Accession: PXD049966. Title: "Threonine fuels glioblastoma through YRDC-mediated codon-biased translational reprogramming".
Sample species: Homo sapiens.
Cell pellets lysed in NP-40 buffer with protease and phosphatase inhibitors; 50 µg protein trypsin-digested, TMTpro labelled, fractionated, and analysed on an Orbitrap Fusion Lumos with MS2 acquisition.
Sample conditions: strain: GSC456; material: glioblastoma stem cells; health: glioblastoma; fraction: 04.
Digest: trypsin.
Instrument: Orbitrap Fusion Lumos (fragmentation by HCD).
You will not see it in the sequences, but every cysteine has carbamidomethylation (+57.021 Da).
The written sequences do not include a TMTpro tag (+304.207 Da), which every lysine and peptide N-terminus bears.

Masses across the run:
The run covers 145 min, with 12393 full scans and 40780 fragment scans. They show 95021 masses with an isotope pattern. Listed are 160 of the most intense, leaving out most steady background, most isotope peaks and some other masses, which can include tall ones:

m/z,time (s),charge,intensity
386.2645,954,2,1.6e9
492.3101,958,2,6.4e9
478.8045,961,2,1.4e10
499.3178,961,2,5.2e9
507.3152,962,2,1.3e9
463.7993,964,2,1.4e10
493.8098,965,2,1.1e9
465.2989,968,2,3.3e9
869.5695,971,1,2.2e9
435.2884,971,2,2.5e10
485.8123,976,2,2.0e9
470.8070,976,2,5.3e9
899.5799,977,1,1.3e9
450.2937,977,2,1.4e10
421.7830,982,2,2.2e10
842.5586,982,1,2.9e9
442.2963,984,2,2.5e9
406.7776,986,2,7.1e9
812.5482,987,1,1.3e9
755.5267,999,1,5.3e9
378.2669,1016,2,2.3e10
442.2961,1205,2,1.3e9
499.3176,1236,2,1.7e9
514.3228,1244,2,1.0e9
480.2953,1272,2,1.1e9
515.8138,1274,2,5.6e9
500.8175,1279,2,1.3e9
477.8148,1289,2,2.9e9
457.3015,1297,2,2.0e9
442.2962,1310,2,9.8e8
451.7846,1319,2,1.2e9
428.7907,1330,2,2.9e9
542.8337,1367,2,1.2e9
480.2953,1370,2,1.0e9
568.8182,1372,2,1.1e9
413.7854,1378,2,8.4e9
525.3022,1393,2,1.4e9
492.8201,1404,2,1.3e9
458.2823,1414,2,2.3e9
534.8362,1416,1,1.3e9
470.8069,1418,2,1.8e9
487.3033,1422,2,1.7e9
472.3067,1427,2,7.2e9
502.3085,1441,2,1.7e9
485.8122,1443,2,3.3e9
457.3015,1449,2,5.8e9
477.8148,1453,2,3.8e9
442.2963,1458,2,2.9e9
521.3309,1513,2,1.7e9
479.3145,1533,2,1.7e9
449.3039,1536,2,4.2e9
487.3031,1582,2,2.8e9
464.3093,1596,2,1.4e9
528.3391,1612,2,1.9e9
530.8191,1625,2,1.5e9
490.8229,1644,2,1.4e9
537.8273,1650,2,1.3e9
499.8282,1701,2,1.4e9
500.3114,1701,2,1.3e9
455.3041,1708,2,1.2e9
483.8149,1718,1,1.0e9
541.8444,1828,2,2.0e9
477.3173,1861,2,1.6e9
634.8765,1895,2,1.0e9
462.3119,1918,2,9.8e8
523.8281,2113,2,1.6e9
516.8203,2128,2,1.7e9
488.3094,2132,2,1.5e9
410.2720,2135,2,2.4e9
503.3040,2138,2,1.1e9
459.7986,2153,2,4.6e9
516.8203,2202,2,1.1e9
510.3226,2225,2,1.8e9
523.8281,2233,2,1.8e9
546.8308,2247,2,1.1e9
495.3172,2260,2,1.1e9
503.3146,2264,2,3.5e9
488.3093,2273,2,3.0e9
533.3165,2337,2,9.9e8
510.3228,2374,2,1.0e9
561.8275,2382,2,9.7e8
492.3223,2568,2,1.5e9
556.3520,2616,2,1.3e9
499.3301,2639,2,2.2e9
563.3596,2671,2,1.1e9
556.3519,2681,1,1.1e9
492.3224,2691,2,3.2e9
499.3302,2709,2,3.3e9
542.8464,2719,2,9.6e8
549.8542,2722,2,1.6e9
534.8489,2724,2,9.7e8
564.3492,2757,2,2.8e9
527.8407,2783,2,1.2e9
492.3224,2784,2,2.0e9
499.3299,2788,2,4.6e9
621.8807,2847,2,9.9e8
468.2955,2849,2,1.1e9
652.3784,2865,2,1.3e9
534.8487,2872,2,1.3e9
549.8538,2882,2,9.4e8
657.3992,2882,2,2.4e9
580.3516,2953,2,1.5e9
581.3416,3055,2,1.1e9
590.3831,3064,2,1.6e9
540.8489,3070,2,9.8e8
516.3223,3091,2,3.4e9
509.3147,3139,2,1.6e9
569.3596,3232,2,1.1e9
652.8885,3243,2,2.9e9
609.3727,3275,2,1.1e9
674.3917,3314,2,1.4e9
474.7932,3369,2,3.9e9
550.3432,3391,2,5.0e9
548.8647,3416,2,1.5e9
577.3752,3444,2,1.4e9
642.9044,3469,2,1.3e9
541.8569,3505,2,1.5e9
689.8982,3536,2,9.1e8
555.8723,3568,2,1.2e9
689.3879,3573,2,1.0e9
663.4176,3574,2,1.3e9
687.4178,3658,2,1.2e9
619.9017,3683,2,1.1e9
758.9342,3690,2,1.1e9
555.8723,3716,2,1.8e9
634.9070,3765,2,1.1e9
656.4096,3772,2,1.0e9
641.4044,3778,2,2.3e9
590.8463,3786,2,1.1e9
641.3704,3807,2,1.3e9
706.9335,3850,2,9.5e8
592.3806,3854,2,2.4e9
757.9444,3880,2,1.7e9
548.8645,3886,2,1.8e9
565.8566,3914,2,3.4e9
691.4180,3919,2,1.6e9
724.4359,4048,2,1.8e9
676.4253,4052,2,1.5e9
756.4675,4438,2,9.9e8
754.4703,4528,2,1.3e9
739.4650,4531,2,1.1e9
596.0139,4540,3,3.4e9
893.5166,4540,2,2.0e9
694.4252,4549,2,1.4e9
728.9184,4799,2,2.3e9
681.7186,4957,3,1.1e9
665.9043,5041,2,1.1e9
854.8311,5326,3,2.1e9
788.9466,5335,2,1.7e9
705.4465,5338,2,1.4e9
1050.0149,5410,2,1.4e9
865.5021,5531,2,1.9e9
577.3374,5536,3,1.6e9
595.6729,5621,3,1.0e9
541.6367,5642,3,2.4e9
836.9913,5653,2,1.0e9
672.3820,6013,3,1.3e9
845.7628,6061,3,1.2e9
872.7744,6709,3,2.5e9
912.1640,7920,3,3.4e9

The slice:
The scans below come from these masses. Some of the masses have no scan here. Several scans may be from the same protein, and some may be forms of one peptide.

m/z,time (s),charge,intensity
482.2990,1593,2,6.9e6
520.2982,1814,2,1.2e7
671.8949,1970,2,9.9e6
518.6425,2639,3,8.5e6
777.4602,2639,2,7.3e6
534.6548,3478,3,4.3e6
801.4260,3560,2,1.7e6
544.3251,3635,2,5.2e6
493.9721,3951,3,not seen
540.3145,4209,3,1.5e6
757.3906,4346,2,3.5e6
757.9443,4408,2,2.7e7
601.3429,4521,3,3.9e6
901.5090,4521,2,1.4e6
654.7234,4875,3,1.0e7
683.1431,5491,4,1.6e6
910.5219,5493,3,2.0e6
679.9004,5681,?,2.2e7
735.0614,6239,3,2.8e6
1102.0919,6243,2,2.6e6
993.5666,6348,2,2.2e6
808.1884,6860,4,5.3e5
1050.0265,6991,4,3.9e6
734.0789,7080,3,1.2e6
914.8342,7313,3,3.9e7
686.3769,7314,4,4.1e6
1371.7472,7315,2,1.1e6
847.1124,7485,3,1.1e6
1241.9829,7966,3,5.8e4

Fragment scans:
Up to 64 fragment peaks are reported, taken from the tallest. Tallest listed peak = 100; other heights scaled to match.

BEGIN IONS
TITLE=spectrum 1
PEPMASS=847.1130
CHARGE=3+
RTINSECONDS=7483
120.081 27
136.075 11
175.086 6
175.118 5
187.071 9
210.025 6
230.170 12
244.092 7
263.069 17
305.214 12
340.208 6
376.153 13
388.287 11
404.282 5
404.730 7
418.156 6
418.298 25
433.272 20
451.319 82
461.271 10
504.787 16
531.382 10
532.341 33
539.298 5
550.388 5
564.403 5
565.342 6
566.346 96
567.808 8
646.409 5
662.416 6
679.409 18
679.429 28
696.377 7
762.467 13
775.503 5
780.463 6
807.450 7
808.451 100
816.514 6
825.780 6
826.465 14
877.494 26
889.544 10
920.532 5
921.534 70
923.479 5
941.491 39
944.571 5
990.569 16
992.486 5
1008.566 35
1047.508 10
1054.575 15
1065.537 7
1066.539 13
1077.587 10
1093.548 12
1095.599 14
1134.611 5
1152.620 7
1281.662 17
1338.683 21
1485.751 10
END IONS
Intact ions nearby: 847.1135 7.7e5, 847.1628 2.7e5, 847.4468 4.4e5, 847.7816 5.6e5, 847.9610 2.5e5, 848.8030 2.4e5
Rank 1: QVFEISSGEGFLDM[Oxidation]IDK 99%
Source protein: Phosducin-like protein (PDCL, Q13371)
Peak annotations:
  451.319 y1
  566.346 y2
  679.429 y3
  826.465 y4
  941.491 y5
  1054.575 y6
  433.272 b1
  532.341 b2
  679.409 b3
  808.451 b4
  921.534 b5
  1008.566 b6
  1095.599 b7
  1152.620 b8
  1281.662 b9
  1338.683 b10
  1485.751 b11
  762.467 y4-CH4SO
  404.730 y4-H2O^2
  877.494 y5-CH4SO
  923.479 y5-H2O
  1077.587 b7-H2O
  1134.611 b8-H2O
  825.780 parent-CH4SO^3
  187.071 int GE
  244.092 int GEG
  263.069 int DM[Oxidation]
  376.153 int LDM[Oxidation]
  120.081 imm. F
  305.214 cleaved tag

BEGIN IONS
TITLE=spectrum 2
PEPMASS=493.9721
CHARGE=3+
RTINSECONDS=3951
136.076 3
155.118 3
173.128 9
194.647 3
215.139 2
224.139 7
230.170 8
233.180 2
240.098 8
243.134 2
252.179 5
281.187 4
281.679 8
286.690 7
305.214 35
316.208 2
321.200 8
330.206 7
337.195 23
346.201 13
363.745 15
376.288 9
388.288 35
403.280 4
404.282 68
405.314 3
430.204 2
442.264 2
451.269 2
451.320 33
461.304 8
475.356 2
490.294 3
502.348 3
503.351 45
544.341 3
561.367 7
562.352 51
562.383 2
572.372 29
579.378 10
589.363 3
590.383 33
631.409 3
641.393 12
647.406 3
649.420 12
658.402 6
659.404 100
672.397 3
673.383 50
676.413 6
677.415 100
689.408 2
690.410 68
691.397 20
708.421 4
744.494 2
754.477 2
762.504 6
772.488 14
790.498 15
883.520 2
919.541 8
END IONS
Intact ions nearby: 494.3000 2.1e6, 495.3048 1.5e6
Rank 1: no peptide assigned

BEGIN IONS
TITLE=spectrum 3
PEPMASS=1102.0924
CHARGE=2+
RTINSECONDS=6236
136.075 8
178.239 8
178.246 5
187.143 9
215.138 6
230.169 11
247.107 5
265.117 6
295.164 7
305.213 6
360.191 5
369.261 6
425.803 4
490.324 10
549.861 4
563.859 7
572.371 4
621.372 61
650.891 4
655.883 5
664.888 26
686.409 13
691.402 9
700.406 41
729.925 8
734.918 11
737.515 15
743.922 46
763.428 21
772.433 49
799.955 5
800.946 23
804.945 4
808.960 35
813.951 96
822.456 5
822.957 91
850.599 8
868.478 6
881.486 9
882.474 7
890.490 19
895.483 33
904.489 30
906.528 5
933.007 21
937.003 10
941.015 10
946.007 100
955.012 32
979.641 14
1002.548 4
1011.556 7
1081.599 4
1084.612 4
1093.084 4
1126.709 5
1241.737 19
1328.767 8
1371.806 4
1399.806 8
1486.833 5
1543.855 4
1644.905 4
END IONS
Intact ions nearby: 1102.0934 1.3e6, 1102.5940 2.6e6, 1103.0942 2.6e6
Rank 1: KIEFDSASGTYTLY 99%
Source protein: Dolichyl-diphosphooligosaccharide--protein glycosyltransferase subunit 2 (RPN2, P04844)
Peak annotations:
  295.164 y2
  737.515 b1
  850.599 b2
  979.641 b3
  1126.709 b4
  1241.737 b5
  1328.767 b6
  1399.806 b7
  700.406 b7^2
  1486.833 b8
  743.922 b8^2
  1543.855 b9
  772.433 b9^2
  1644.905 b10
  822.957 b10^2
  904.489 b11^2
  955.012 b12^2
  1011.556 b13^2
  691.402 b7-H2O^2
  734.918 b8-H2O^2
  763.428 b9-H2O^2
  813.951 b10-H2O^2
  895.483 b11-H2O^2
  946.007 b12-H2O^2
  1002.548 b13-H2O^2
  1371.806 a7
  1093.084 parent-H2O^2
  187.143 int TL-CO
  215.138 int TL
  247.107 int TY-H2O
  265.117 int TY
  136.075 imm. Y
  305.213 cleaved tag

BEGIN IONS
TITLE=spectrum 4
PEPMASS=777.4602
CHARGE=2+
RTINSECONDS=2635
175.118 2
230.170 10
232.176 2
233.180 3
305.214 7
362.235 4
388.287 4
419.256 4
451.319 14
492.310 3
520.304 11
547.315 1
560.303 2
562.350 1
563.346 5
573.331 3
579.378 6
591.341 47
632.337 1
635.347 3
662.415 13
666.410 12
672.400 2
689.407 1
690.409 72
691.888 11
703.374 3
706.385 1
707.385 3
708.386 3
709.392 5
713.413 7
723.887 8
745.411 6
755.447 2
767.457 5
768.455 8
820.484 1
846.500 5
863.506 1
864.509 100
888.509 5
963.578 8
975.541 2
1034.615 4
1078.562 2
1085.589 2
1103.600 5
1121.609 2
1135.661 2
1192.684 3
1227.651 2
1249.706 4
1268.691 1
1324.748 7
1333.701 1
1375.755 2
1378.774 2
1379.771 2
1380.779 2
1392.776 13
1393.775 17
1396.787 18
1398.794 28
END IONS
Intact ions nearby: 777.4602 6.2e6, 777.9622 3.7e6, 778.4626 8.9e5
Rank 1: GGTAVPTSQK 99%
Source protein: Mitochondrial import inner membrane translocase subunit Tim21 (TIMM21, Q9BVV7)
Peak annotations:
  451.319 y1
  579.378 y2
  666.410 y3
  767.457 y4
  864.509 y5
  963.578 y6
  1034.615 y7
  1135.661 y8
  1192.684 y9
  362.235 b1
  419.256 b2
  520.304 b3
  591.341 b4
  690.409 b5
  888.509 b7
  975.541 b8
  1103.600 b9
  562.350 y2-NH3
  846.500 y5-H2O
  573.331 b4-H2O
  672.400 b5-H2O
  1085.589 b9-H2O
  492.310 a3
  563.346 a4
  662.415 a5
  768.455 parent-H2O^2
  305.214 cleaved tag

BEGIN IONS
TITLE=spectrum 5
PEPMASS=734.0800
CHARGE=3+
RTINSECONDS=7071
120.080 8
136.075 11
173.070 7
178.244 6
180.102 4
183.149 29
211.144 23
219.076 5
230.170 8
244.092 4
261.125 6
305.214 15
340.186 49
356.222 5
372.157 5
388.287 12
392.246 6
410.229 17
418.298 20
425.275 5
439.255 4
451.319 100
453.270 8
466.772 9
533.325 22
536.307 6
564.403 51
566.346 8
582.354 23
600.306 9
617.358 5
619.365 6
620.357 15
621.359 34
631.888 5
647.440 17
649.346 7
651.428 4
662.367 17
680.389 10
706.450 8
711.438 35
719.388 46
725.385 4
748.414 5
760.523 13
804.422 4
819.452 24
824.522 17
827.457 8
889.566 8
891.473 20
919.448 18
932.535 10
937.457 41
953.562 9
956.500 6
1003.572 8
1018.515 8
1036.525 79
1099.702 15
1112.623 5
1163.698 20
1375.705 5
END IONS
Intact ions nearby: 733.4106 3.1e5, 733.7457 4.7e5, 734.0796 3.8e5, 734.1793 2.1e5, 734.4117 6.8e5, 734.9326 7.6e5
Rank 1: SIDQALAQLEFNDK 90%
Source protein: Large ribosomal subunit protein uL22m (MRPL22, Q9NWU5)
Peak annotations:
  451.319 y1
  566.346 y2
  680.389 y3
  827.457 y4
  956.500 y5
  392.246 b1
  620.357 b3
  748.414 b4
  819.452 b5
  932.535 b6
  1003.572 b7
  120.080 imm. F
  305.214 cleaved tag

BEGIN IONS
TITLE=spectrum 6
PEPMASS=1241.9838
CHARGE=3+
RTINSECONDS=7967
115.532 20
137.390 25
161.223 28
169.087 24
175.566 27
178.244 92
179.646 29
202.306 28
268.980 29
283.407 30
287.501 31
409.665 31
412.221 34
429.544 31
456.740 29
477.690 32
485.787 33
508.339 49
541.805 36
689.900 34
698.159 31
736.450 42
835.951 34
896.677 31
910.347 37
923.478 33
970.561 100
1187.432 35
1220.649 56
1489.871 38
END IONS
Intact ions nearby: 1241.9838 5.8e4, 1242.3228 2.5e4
Rank 1: unknown

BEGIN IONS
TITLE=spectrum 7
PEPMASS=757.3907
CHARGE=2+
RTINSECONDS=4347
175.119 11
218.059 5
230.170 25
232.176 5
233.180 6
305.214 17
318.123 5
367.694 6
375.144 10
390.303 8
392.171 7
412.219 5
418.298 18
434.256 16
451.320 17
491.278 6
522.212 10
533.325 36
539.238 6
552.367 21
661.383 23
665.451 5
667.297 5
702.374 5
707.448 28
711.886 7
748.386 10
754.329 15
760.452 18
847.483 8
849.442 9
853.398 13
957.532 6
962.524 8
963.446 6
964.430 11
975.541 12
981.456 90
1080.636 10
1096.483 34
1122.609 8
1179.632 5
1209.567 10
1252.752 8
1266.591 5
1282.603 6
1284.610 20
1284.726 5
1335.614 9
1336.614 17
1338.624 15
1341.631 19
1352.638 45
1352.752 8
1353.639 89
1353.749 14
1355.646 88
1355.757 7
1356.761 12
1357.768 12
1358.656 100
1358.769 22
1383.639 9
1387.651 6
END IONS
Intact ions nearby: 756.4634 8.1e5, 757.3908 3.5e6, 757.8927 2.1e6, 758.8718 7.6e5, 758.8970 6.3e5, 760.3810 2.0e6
Rank 1: LDQVSQFGCR 99%
Source protein: Protein O-GlcNAcase (OGA, O60502)
Peak annotations:
  175.119 y1
  392.171 y3
  539.238 y4
  667.297 y5
  754.329 y6
  853.398 y7
  981.456 y8
  1096.483 y9
  418.298 b1
  533.325 b2
  661.383 b3
  760.452 b4
  847.483 b5
  975.541 b6
  1122.609 b7
  1179.632 b8
  318.123 y2-NH3
  375.144 y3-NH3
  522.212 y4-NH3
  963.446 y8-H2O
  964.430 y8-NH3
  957.532 b6-H2O
  390.303 a1
  748.386 parent-H2O^2
  305.214 cleaved tag
Likely co-fragmented peptide: EGPNFITK (2+), giving y1 451.320, b2 491.278, y2 552.367, y3 665.451, b4 702.374, b5 849.442, b6 962.524, y7 1080.636

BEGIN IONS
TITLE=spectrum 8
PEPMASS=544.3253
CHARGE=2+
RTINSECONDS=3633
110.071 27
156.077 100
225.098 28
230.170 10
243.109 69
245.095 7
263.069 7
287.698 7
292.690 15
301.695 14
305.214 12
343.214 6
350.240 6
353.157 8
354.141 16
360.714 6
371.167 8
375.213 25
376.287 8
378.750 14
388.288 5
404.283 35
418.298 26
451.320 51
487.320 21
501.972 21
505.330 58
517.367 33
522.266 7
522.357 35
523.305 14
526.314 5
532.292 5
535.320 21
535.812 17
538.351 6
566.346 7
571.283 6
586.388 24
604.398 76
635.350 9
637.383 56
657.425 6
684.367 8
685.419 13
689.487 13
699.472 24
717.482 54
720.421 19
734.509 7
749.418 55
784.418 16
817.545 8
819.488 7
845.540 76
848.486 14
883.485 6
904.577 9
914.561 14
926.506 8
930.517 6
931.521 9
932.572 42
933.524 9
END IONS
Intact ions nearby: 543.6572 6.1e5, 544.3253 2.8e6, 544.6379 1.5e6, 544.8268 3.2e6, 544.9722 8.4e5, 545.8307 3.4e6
Rank 1: VLSIQSH 99%
Source protein: Pyridoxal kinase (PDXK, O00764)
Peak annotations:
  156.077 y1
  243.109 y2
  371.167 y3
  571.283 y5
  684.367 y6
  404.283 b1
  517.367 b2
  604.398 b3
  717.482 b4
  845.540 b5
  932.572 b6
  225.098 y2-H2O
  353.157 y3-H2O
  354.141 y3-NH3
  586.388 b3-H2O
  699.472 b4-H2O
  914.561 b6-H2O
  376.287 a1
  689.487 a4
  817.545 a5
  904.577 a6
  535.320 parent-H2O^2
  535.812 parent-NH3^2
  110.071 imm. H
  305.214 cleaved tag

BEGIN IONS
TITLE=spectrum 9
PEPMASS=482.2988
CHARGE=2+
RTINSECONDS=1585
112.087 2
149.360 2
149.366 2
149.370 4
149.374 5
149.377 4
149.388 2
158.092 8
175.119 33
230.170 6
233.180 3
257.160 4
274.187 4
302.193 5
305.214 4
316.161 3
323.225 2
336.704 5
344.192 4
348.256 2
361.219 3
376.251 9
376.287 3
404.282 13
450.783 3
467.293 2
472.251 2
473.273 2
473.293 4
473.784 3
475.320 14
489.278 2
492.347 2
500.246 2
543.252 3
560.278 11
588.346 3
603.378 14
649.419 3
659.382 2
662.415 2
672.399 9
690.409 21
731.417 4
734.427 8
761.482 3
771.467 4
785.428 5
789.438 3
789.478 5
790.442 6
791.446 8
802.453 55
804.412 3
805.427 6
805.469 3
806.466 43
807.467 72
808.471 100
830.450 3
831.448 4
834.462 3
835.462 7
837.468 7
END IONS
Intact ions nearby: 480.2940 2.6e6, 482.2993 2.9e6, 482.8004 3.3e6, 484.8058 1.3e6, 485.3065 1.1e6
Rank 1: GLAGSVR 85%
Source protein: WD repeat-containing protein 74 (WDR74, Q6RFH5) (or a close relative)
Peak annotations:
  175.119 y1
  274.187 y2
  361.219 y3
  489.278 y5
  475.320 b2
  603.378 b4
  690.409 b5
  789.478 b6
  158.092 y1-NH3
  257.160 y2-NH3
  344.192 y3-NH3
  472.251 y5-NH3
  672.399 b5-H2O
  771.467 b6-H2O
  662.415 a5
  761.482 a6
  473.293 parent-H2O^2
  473.784 parent-NH3^2
  112.087 imm. R-NH3
  305.214 cleaved tag

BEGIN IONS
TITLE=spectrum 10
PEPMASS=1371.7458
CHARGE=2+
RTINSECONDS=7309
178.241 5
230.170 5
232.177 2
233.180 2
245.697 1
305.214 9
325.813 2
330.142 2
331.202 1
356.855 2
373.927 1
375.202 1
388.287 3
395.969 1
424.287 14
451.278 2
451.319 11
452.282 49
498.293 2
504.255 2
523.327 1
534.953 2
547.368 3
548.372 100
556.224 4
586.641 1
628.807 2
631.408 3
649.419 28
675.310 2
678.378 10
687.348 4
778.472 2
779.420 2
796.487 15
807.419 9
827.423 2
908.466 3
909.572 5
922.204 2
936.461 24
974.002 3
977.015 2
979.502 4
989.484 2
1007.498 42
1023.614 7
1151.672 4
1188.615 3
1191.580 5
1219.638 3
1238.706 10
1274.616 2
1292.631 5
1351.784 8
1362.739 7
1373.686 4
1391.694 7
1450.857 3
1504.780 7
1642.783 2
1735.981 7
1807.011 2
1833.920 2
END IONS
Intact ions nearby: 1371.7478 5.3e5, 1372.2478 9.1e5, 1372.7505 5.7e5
Rank 1: FPEEEAPSTVLSQNLFTPK 99%
Source protein: Dolichyl-diphosphooligosaccharide--protein glycosyltransferase subunit 2 (RPN2, P04844)
Peak annotations:
  451.319 y1
  548.372 y2
  649.419 y3
  796.487 y4
  909.572 y5
  1023.614 y6
  1151.672 y7
  1238.706 y8
  1351.784 y9
  1450.857 y10
  1735.981 y13
  1807.011 y14
  452.282 b1
  678.378 b3
  807.419 b4
  936.461 b5
  1007.498 b6
  1191.580 b8
  1292.631 b9
  1391.694 b10
  1504.780 b11
  1833.920 b14
  631.408 y3-H2O
  778.472 y4-H2O
  989.484 b6-H2O
  1274.616 b9-H2O
  1373.686 b10-H2O
  424.287 a1
  779.420 a4
  908.466 a5
  979.502 a6
  1362.739 parent-H2O^2
  330.142 int SQN
  375.202 int NLF
  498.293 int PSTVL
  556.224 int PEEEA
  305.214 cleaved tag

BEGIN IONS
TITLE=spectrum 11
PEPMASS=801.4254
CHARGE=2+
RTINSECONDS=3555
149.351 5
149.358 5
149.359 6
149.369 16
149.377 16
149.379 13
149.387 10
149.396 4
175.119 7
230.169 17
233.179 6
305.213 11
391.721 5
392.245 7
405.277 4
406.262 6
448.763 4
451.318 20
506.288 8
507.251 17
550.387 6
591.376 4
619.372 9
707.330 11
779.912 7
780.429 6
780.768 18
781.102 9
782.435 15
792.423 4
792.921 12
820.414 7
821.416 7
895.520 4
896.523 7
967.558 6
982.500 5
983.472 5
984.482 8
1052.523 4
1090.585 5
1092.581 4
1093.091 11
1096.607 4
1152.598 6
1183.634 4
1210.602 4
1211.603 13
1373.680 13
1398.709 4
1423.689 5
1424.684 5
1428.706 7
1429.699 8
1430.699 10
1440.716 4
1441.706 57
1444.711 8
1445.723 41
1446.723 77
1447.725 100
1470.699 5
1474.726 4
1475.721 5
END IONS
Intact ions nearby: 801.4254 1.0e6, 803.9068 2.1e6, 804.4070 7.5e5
Rank 1: SNLYIAESTSGR 99%
Source protein: Large ribosomal subunit protein uL22m (MRPL22, Q9NWU5)
Peak annotations:
  175.119 y1
  507.251 y5
  707.330 y7
  820.414 y8
  983.472 y9
  1210.602 y11
  392.245 b1
  506.288 b2
  619.372 b3
  782.435 b4
  895.520 b5
  591.376 a3
  792.423 parent-H2O^2
  305.213 cleaved tag
  821.416 y8 iso1

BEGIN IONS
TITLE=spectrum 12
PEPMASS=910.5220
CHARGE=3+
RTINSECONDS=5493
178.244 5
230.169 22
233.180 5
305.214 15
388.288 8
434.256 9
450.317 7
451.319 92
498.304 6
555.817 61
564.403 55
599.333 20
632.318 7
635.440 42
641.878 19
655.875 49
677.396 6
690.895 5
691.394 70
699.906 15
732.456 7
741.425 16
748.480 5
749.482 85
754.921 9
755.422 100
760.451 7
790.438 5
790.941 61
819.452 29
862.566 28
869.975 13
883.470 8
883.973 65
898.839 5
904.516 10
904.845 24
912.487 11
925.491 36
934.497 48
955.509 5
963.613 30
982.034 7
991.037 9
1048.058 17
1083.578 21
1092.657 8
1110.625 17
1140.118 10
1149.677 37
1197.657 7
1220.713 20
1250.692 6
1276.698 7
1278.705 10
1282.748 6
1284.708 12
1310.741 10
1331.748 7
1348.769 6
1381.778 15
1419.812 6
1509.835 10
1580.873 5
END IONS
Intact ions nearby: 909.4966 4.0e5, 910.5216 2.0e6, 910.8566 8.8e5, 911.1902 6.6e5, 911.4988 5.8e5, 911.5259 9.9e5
Rank 1: EKEDSLAQAGETINALK 99%
Source protein: Mitotic spindle assembly checkpoint protein MAD1 (MAD1L1, Q9Y6D9)
Peak annotations:
  451.319 y1
  564.403 y2
  635.440 y3
  749.482 y4
  862.566 y5
  963.613 y6
  1092.657 y7
  1149.677 y8
  1220.713 y9
  1348.769 y10
  1419.812 y11
  434.256 b1
  498.304 b3^2
  1110.625 b4
  555.817 b4^2
  1197.657 b5
  599.333 b5^2
  1310.741 b6
  655.875 b6^2
  1381.778 b7
  691.394 b7^2
  1509.835 b8
  755.422 b8^2
  1580.873 b9
  790.941 b9^2
  819.452 b10^2
  883.973 b11^2
  934.497 b12^2
  991.037 b13^2
  1048.058 b14^2
  1083.578 b15^2
  1140.118 b16^2
  732.456 y4-NH3
  1331.748 y10-NH3
  925.491 b12-H2O^2
  982.034 b13-H2O^2
  1282.748 a6
  904.516 parent-H2O^3
  904.845 parent-NH3^3
  305.214 cleaved tag

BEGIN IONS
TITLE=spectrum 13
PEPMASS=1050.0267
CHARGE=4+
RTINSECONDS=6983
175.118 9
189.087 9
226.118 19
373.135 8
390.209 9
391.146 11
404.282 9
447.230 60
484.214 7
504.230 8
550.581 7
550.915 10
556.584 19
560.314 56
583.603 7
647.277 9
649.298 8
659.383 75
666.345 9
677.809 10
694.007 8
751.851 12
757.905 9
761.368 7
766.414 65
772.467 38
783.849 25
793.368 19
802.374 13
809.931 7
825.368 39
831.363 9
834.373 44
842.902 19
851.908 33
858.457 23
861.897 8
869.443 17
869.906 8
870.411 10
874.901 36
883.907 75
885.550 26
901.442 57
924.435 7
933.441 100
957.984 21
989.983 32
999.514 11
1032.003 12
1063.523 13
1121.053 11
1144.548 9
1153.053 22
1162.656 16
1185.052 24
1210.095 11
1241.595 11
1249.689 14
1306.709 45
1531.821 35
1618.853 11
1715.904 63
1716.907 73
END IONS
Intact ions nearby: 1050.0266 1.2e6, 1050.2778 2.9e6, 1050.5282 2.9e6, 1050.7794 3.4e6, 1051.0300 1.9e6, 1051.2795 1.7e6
Rank 1: VMDM[Dioxidation]LHSM[Oxidation]GPDTVVITSSDLPSPQGSNYLIVLGSQR 45%; or VM[Dioxidation]DMLHSM[Oxidation]GPDTVVITSSDLPSPQGSNYLIVLGSQR 35%; or VM[Dioxidation]DM[Oxidation]LHSMGPDTVVITSSDLPSPQGSNYLIVLGSQR 5%
The site of the modification is ambiguous.
Source protein: Pyridoxal kinase (PDXK, O00764)
Peak annotations (top candidate):
  175.118 y1
  390.209 y3
  447.230 y4
  560.314 y5
  659.383 y6
  772.467 y7
  885.550 y8
  1162.656 y10
  1249.689 y11
  1306.709 y12
  1531.821 y14
  766.414 y14^2
  1618.853 y15
  809.931 y15^2
  1715.904 y16
  858.457 y16^2
  404.282 b1
  1063.523 b6
  649.298 b8^2
  677.809 b9^2
  783.849 b11^2
  834.373 b12^2
  883.907 b13^2
  933.441 b14^2
  989.983 b15^2
  1185.052 b19^2
  1241.595 b20^2
  757.905 y14-NH3^2
  825.368 b12-H2O^2
  874.901 b13-H2O^2
  924.435 b14-H2O^2
  189.087 int TS
  226.118 int PQ
  391.146 int TSSD
  484.214 int PQGSN
  647.277 int PQGSNY
  1716.907 y16 iso1

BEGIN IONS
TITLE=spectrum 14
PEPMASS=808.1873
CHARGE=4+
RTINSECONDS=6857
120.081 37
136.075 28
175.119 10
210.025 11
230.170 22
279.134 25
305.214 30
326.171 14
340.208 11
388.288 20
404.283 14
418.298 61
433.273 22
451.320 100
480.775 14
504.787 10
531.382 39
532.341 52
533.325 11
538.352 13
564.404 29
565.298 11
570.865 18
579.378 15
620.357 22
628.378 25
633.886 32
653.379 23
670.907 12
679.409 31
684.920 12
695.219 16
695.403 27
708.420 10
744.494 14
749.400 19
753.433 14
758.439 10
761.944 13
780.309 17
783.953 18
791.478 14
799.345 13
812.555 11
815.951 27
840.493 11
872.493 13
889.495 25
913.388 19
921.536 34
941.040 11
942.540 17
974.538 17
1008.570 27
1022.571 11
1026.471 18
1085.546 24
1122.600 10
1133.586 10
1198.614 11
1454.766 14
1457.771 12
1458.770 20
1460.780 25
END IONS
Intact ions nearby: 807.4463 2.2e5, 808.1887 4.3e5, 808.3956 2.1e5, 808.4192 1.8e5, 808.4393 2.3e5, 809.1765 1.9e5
Rank 1: QVFEISSGEGFLDM[Oxidation]IDKEQK at M+1 99%
Source protein: Phosducin-like protein (PDCL, Q13371)
Peak annotations:
  451.320 y1
  579.378 y2
  708.420 y3
  570.865 y4^2
  628.378 y5^2
  684.920 y6^2
  758.439 y7^2
  815.951 y8^2
  872.493 y9^2
  974.538 y11^2
  433.273 b1
  532.341 b2
  679.409 b3
  921.536 b5
  1008.570 b6
  783.953 y8-CH4SO^2
  840.493 y9-CH4SO^2
  942.540 y11-CH4SO^2
  120.081 imm. F
  305.214 cleaved tag

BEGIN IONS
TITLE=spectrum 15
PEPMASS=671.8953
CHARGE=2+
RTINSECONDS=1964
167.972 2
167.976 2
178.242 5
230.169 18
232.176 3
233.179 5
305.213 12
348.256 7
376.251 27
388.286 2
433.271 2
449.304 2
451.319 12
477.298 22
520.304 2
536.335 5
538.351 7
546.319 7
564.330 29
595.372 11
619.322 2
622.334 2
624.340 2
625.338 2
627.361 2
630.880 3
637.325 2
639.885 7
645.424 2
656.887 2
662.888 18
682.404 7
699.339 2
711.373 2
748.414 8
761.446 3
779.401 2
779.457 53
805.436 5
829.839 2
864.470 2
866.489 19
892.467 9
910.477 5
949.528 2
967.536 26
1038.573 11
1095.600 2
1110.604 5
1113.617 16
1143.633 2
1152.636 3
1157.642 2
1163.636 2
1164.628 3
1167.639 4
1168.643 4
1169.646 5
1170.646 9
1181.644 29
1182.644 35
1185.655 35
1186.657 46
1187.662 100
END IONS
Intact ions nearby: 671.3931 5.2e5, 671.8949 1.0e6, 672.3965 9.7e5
Rank 1: ATSPSGSK 99%
Source protein: Mitotic spindle assembly checkpoint protein MAD1 (MAD1L1, Q9Y6D9)
Peak annotations:
  451.319 y1
  538.351 y2
  595.372 y3
  682.404 y4
  779.457 y5
  866.489 y6
  967.536 y7
  376.251 b1
  477.298 b2
  564.330 b3
  748.414 b5
  805.436 b6
  892.467 b7
  761.446 y5-H2O
  949.528 y7-H2O
  546.319 b3-H2O
  348.256 a1
  449.304 a2
  536.335 a3
  864.470 a7
  662.888 parent-H2O^2
  305.213 cleaved tag

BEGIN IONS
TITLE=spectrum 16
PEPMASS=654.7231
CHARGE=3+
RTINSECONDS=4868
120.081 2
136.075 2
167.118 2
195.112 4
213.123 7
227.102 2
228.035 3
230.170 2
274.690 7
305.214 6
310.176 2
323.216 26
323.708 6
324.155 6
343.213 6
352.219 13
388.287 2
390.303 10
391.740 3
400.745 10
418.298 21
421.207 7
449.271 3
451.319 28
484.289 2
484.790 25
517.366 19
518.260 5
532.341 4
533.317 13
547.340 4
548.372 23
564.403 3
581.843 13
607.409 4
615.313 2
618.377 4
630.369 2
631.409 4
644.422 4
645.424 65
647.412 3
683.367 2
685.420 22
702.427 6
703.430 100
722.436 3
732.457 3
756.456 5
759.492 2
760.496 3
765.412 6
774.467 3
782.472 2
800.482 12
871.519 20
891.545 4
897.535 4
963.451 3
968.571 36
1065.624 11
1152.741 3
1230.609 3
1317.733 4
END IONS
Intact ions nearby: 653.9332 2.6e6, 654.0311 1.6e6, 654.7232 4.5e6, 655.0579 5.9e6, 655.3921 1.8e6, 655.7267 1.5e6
Rank 1: LVEGPPPPPEPPK 99%
Source protein: Large ribosomal subunit protein uL22m (MRPL22, Q9NWU5)
Peak annotations:
  451.319 y1
  548.372 y2
  274.690 y2^2
  645.424 y3
  323.216 y3^2
  774.467 y4
  871.519 y5
  968.571 y6
  484.790 y6^2
  1065.624 y7
  533.317 y7^2
  581.843 y8^2
  630.369 y9^2
  418.298 b1
  517.366 b2
  703.430 b4
  800.482 b5
  897.535 b6
  1317.733 b10
  756.456 y4-H2O
  685.420 b4-H2O
  782.472 b5-H2O
  390.303 a1
  167.118 int PP-CO
  195.112 int PP
  227.102 int PE
  324.155 int PPE
  421.207 int PPPE
  518.260 int PPPPE
  615.313 int PPPPPE
  305.214 cleaved tag

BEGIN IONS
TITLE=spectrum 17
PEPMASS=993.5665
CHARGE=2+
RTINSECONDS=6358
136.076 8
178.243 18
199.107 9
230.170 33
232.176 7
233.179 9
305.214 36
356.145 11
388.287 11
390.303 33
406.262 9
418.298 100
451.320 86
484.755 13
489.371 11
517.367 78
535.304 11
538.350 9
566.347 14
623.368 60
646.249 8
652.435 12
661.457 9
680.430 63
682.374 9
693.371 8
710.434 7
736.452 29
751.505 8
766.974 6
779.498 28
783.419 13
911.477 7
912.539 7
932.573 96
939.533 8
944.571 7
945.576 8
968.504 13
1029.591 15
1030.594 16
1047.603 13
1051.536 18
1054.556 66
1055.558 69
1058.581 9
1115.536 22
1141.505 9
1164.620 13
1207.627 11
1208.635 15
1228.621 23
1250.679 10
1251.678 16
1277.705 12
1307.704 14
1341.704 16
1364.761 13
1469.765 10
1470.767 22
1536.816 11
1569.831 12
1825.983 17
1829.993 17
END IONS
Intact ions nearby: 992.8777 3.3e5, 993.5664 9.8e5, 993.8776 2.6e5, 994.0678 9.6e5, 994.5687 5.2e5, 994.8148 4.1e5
Rank 1: LVYVCDPVLGDK 99%
Source protein: Pyridoxal kinase (PDXK, O00764)
Peak annotations:
  451.320 y1
  566.347 y2
  623.368 y3
  736.452 y4
  932.573 y6
  1047.603 y7
  1207.627 y8
  1469.765 y10
  418.298 b1
  517.367 b2
  680.430 b3
  779.498 b4
  939.533 b5
  1054.556 b6
  1250.679 b8
  1029.591 y7-H2O
  390.303 a1
  489.371 a2
  652.435 a3
  751.505 a4
  136.076 imm. Y
  305.214 cleaved tag
  1030.594 y7-H2O iso1
  1055.558 b6 iso1
  1208.635 y8 iso1

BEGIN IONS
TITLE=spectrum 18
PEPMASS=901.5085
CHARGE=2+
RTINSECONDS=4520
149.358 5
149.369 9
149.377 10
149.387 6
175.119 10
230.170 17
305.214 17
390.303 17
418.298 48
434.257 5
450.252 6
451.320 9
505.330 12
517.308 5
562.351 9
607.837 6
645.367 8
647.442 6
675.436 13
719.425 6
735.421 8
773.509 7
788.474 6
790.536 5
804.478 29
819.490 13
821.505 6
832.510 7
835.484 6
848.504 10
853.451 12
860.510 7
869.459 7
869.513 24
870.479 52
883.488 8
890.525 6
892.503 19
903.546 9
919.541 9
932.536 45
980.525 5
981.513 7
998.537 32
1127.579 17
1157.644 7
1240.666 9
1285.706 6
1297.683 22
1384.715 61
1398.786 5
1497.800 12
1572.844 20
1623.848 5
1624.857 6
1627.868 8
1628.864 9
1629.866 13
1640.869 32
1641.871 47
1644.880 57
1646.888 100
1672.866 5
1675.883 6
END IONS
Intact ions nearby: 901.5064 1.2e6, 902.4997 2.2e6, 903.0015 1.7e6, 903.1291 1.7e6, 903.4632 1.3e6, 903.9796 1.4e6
Rank 1: LSGLEQPQGALQTR 99%
Source protein: WD repeat-containing protein 74 (WDR74, Q6RFH5)
Peak annotations:
  175.119 y1
  517.308 y4
  645.367 y6
  870.479 y8
  998.537 y9
  1127.579 y10
  1240.666 y11
  1297.683 y12
  1384.715 y13
  418.298 b1
  505.330 b2
  562.351 b3
  675.436 b4
  804.478 b5
  932.536 b6
  1157.644 b8
  1285.706 b10
  1398.786 b11
  853.451 y8-NH3
  980.525 y9-H2O
  981.513 y9-NH3
  390.303 a1
  647.442 a4
  892.503 parent-H2O^2
  305.214 cleaved tag

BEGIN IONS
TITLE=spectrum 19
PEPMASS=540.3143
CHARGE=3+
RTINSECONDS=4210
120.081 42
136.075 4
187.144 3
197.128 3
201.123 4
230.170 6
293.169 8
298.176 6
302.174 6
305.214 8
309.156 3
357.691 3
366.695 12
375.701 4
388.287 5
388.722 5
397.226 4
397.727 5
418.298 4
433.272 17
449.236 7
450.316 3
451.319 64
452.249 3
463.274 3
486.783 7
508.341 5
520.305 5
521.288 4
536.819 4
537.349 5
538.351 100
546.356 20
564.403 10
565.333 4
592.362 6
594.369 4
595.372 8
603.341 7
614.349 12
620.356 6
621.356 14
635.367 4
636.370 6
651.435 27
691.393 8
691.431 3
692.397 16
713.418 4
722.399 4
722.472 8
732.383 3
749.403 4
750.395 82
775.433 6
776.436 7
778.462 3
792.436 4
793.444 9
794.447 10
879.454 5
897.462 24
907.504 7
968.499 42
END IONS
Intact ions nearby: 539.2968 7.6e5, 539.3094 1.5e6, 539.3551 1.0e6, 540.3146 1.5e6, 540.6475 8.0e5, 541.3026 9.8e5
Rank 1: QSTEFAISK 99%
Source protein: Myotubularin-related protein 10 (MTMR10, Q9NXD2)
Peak annotations:
  451.319 y1
  538.351 y2
  651.435 y3
  722.472 y4
  433.272 b1
  520.305 b2
  621.356 b3
  750.395 b4
  897.462 b5
  968.499 b6
  603.341 b3-H2O
  732.383 b4-H2O
  879.454 b5-H2O
  722.399 a4
  201.123 int IS
  120.081 imm. F
  305.214 cleaved tag

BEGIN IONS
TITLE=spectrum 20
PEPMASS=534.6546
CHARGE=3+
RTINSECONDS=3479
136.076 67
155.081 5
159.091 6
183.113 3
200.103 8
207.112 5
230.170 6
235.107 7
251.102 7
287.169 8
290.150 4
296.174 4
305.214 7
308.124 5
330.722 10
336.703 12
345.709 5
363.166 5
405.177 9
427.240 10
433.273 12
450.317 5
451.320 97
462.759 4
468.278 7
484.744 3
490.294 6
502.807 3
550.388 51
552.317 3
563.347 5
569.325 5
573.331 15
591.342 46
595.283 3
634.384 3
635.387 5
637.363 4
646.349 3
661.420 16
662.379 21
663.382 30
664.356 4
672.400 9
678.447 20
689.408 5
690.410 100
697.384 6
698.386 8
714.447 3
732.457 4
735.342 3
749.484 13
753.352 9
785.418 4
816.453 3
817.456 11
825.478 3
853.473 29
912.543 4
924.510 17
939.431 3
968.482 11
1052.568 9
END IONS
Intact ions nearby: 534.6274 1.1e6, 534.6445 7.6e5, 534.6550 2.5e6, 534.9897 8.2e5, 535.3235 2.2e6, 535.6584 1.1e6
Rank 1: QGTVYAQVK 99%
Source protein: Mitochondrial import inner membrane translocase subunit Tim21 (TIMM21, Q9BVV7)
Peak annotations:
  451.320 y1
  550.388 y2
  678.447 y3
  749.484 y4
  912.543 y5
  433.273 b1
  490.294 b2
  591.342 b3
  690.410 b4
  853.473 b5
  924.510 b6
  1052.568 b7
  661.420 y3-NH3
  732.457 y4-NH3
  573.331 b3-H2O
  672.400 b4-H2O
  563.347 a3
  825.478 a5
  200.103 int AQ
  207.112 int YA-CO
  235.107 int YA
  363.166 int YAQ
  136.076 imm. Y
  305.214 cleaved tag

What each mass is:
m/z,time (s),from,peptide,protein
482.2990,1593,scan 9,GLAGSVR,WDR74 (or a close relative)
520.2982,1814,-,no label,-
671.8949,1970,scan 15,ATSPSGSK,MAD1L1
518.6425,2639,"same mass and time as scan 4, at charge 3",GGTAVPTSQK,TIMM21
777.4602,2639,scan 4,GGTAVPTSQK,TIMM21
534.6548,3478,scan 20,QGTVYAQVK,TIMM21
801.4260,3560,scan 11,SNLYIAESTSGR,MRPL22
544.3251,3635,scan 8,VLSIQSH,PDXK
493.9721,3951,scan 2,no label,-
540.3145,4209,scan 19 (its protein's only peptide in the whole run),QSTEFAISK,MTMR10 (rests on one peptide)
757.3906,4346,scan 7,LDQVSQFGCR,OGA
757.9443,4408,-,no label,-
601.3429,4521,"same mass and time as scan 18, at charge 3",LSGLEQPQGALQTR,WDR74
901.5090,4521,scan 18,LSGLEQPQGALQTR,WDR74
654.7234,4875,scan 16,LVEGPPPPPEPPK,MRPL22
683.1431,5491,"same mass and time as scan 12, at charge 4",EKEDSLAQAGETINALK,MAD1L1
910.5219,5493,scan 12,EKEDSLAQAGETINALK,MAD1L1
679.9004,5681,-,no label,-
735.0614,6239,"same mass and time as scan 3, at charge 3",KIEFDSASGTYTLY,RPN2
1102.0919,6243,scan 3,KIEFDSASGTYTLY,RPN2
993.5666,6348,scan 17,LVYVCDPVLGDK,PDXK
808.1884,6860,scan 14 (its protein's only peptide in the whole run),QVFEISSGEGFLDM[Oxidation]IDKEQK at M+1,PDCL (rests on one peptide)
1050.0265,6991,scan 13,VMDM[Dioxidation]LHSM[Oxidation]GPDTVVITSSDLPSPQGSNYLIVLGSQR (site uncertain),PDXK
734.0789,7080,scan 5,SIDQALAQLEFNDK,MRPL22
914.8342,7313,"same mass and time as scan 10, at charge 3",FPEEEAPSTVLSQNLFTPK,RPN2
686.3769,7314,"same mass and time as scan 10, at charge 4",FPEEEAPSTVLSQNLFTPK,RPN2
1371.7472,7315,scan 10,FPEEEAPSTVLSQNLFTPK,RPN2
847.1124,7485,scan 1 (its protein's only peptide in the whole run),QVFEISSGEGFLDM[Oxidation]IDK,PDCL (rests on one peptide)
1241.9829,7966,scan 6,no label,-

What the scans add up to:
- Scans 1 and 14: 2 peptides of Phosducin-like protein (PDCL, Q13371). These scans cover residues 160-179 of its 301 residues.
- Scans 3 and 10: 2 peptides of Dolichyl-diphosphooligosaccharide--protein glycosyltransferase subunit 2 (RPN2, P04844). These scans cover residues 469-482 and 505-523 of its 631 residues.
- Scans 4 and 20: 2 peptides of Mitochondrial import inner membrane translocase subunit Tim21 (TIMM21, Q9BVV7). These scans cover residues 91-100 and 205-213 of its 248 residues.
- Scans 5, 11 and 16: 3 peptides of Large ribosomal subunit protein uL22m (MRPL22, Q9NWU5). These scans cover residues 92-105, 132-143 and 172-184 of its 206 residues.
- Scans 8, 13 and 17: 3 peptides of Pyridoxal kinase (PDXK, O00764). These scans cover residues 7-13, 108-119 and 171-206 of its 312 residues.
- Scans 9 and 18: 2 peptides of WD repeat-containing protein 74 (WDR74, Q6RFH5). These scans cover residues 267-273 and 360-373 of its 385 residues. 1 of the peptides could also come from a close relative.
- Scans 12 and 15: 2 peptides of Mitotic spindle assembly checkpoint protein MAD1 (MAD1L1, Q9Y6D9). These scans cover residues 147-163 and 667-674 of its 718 residues.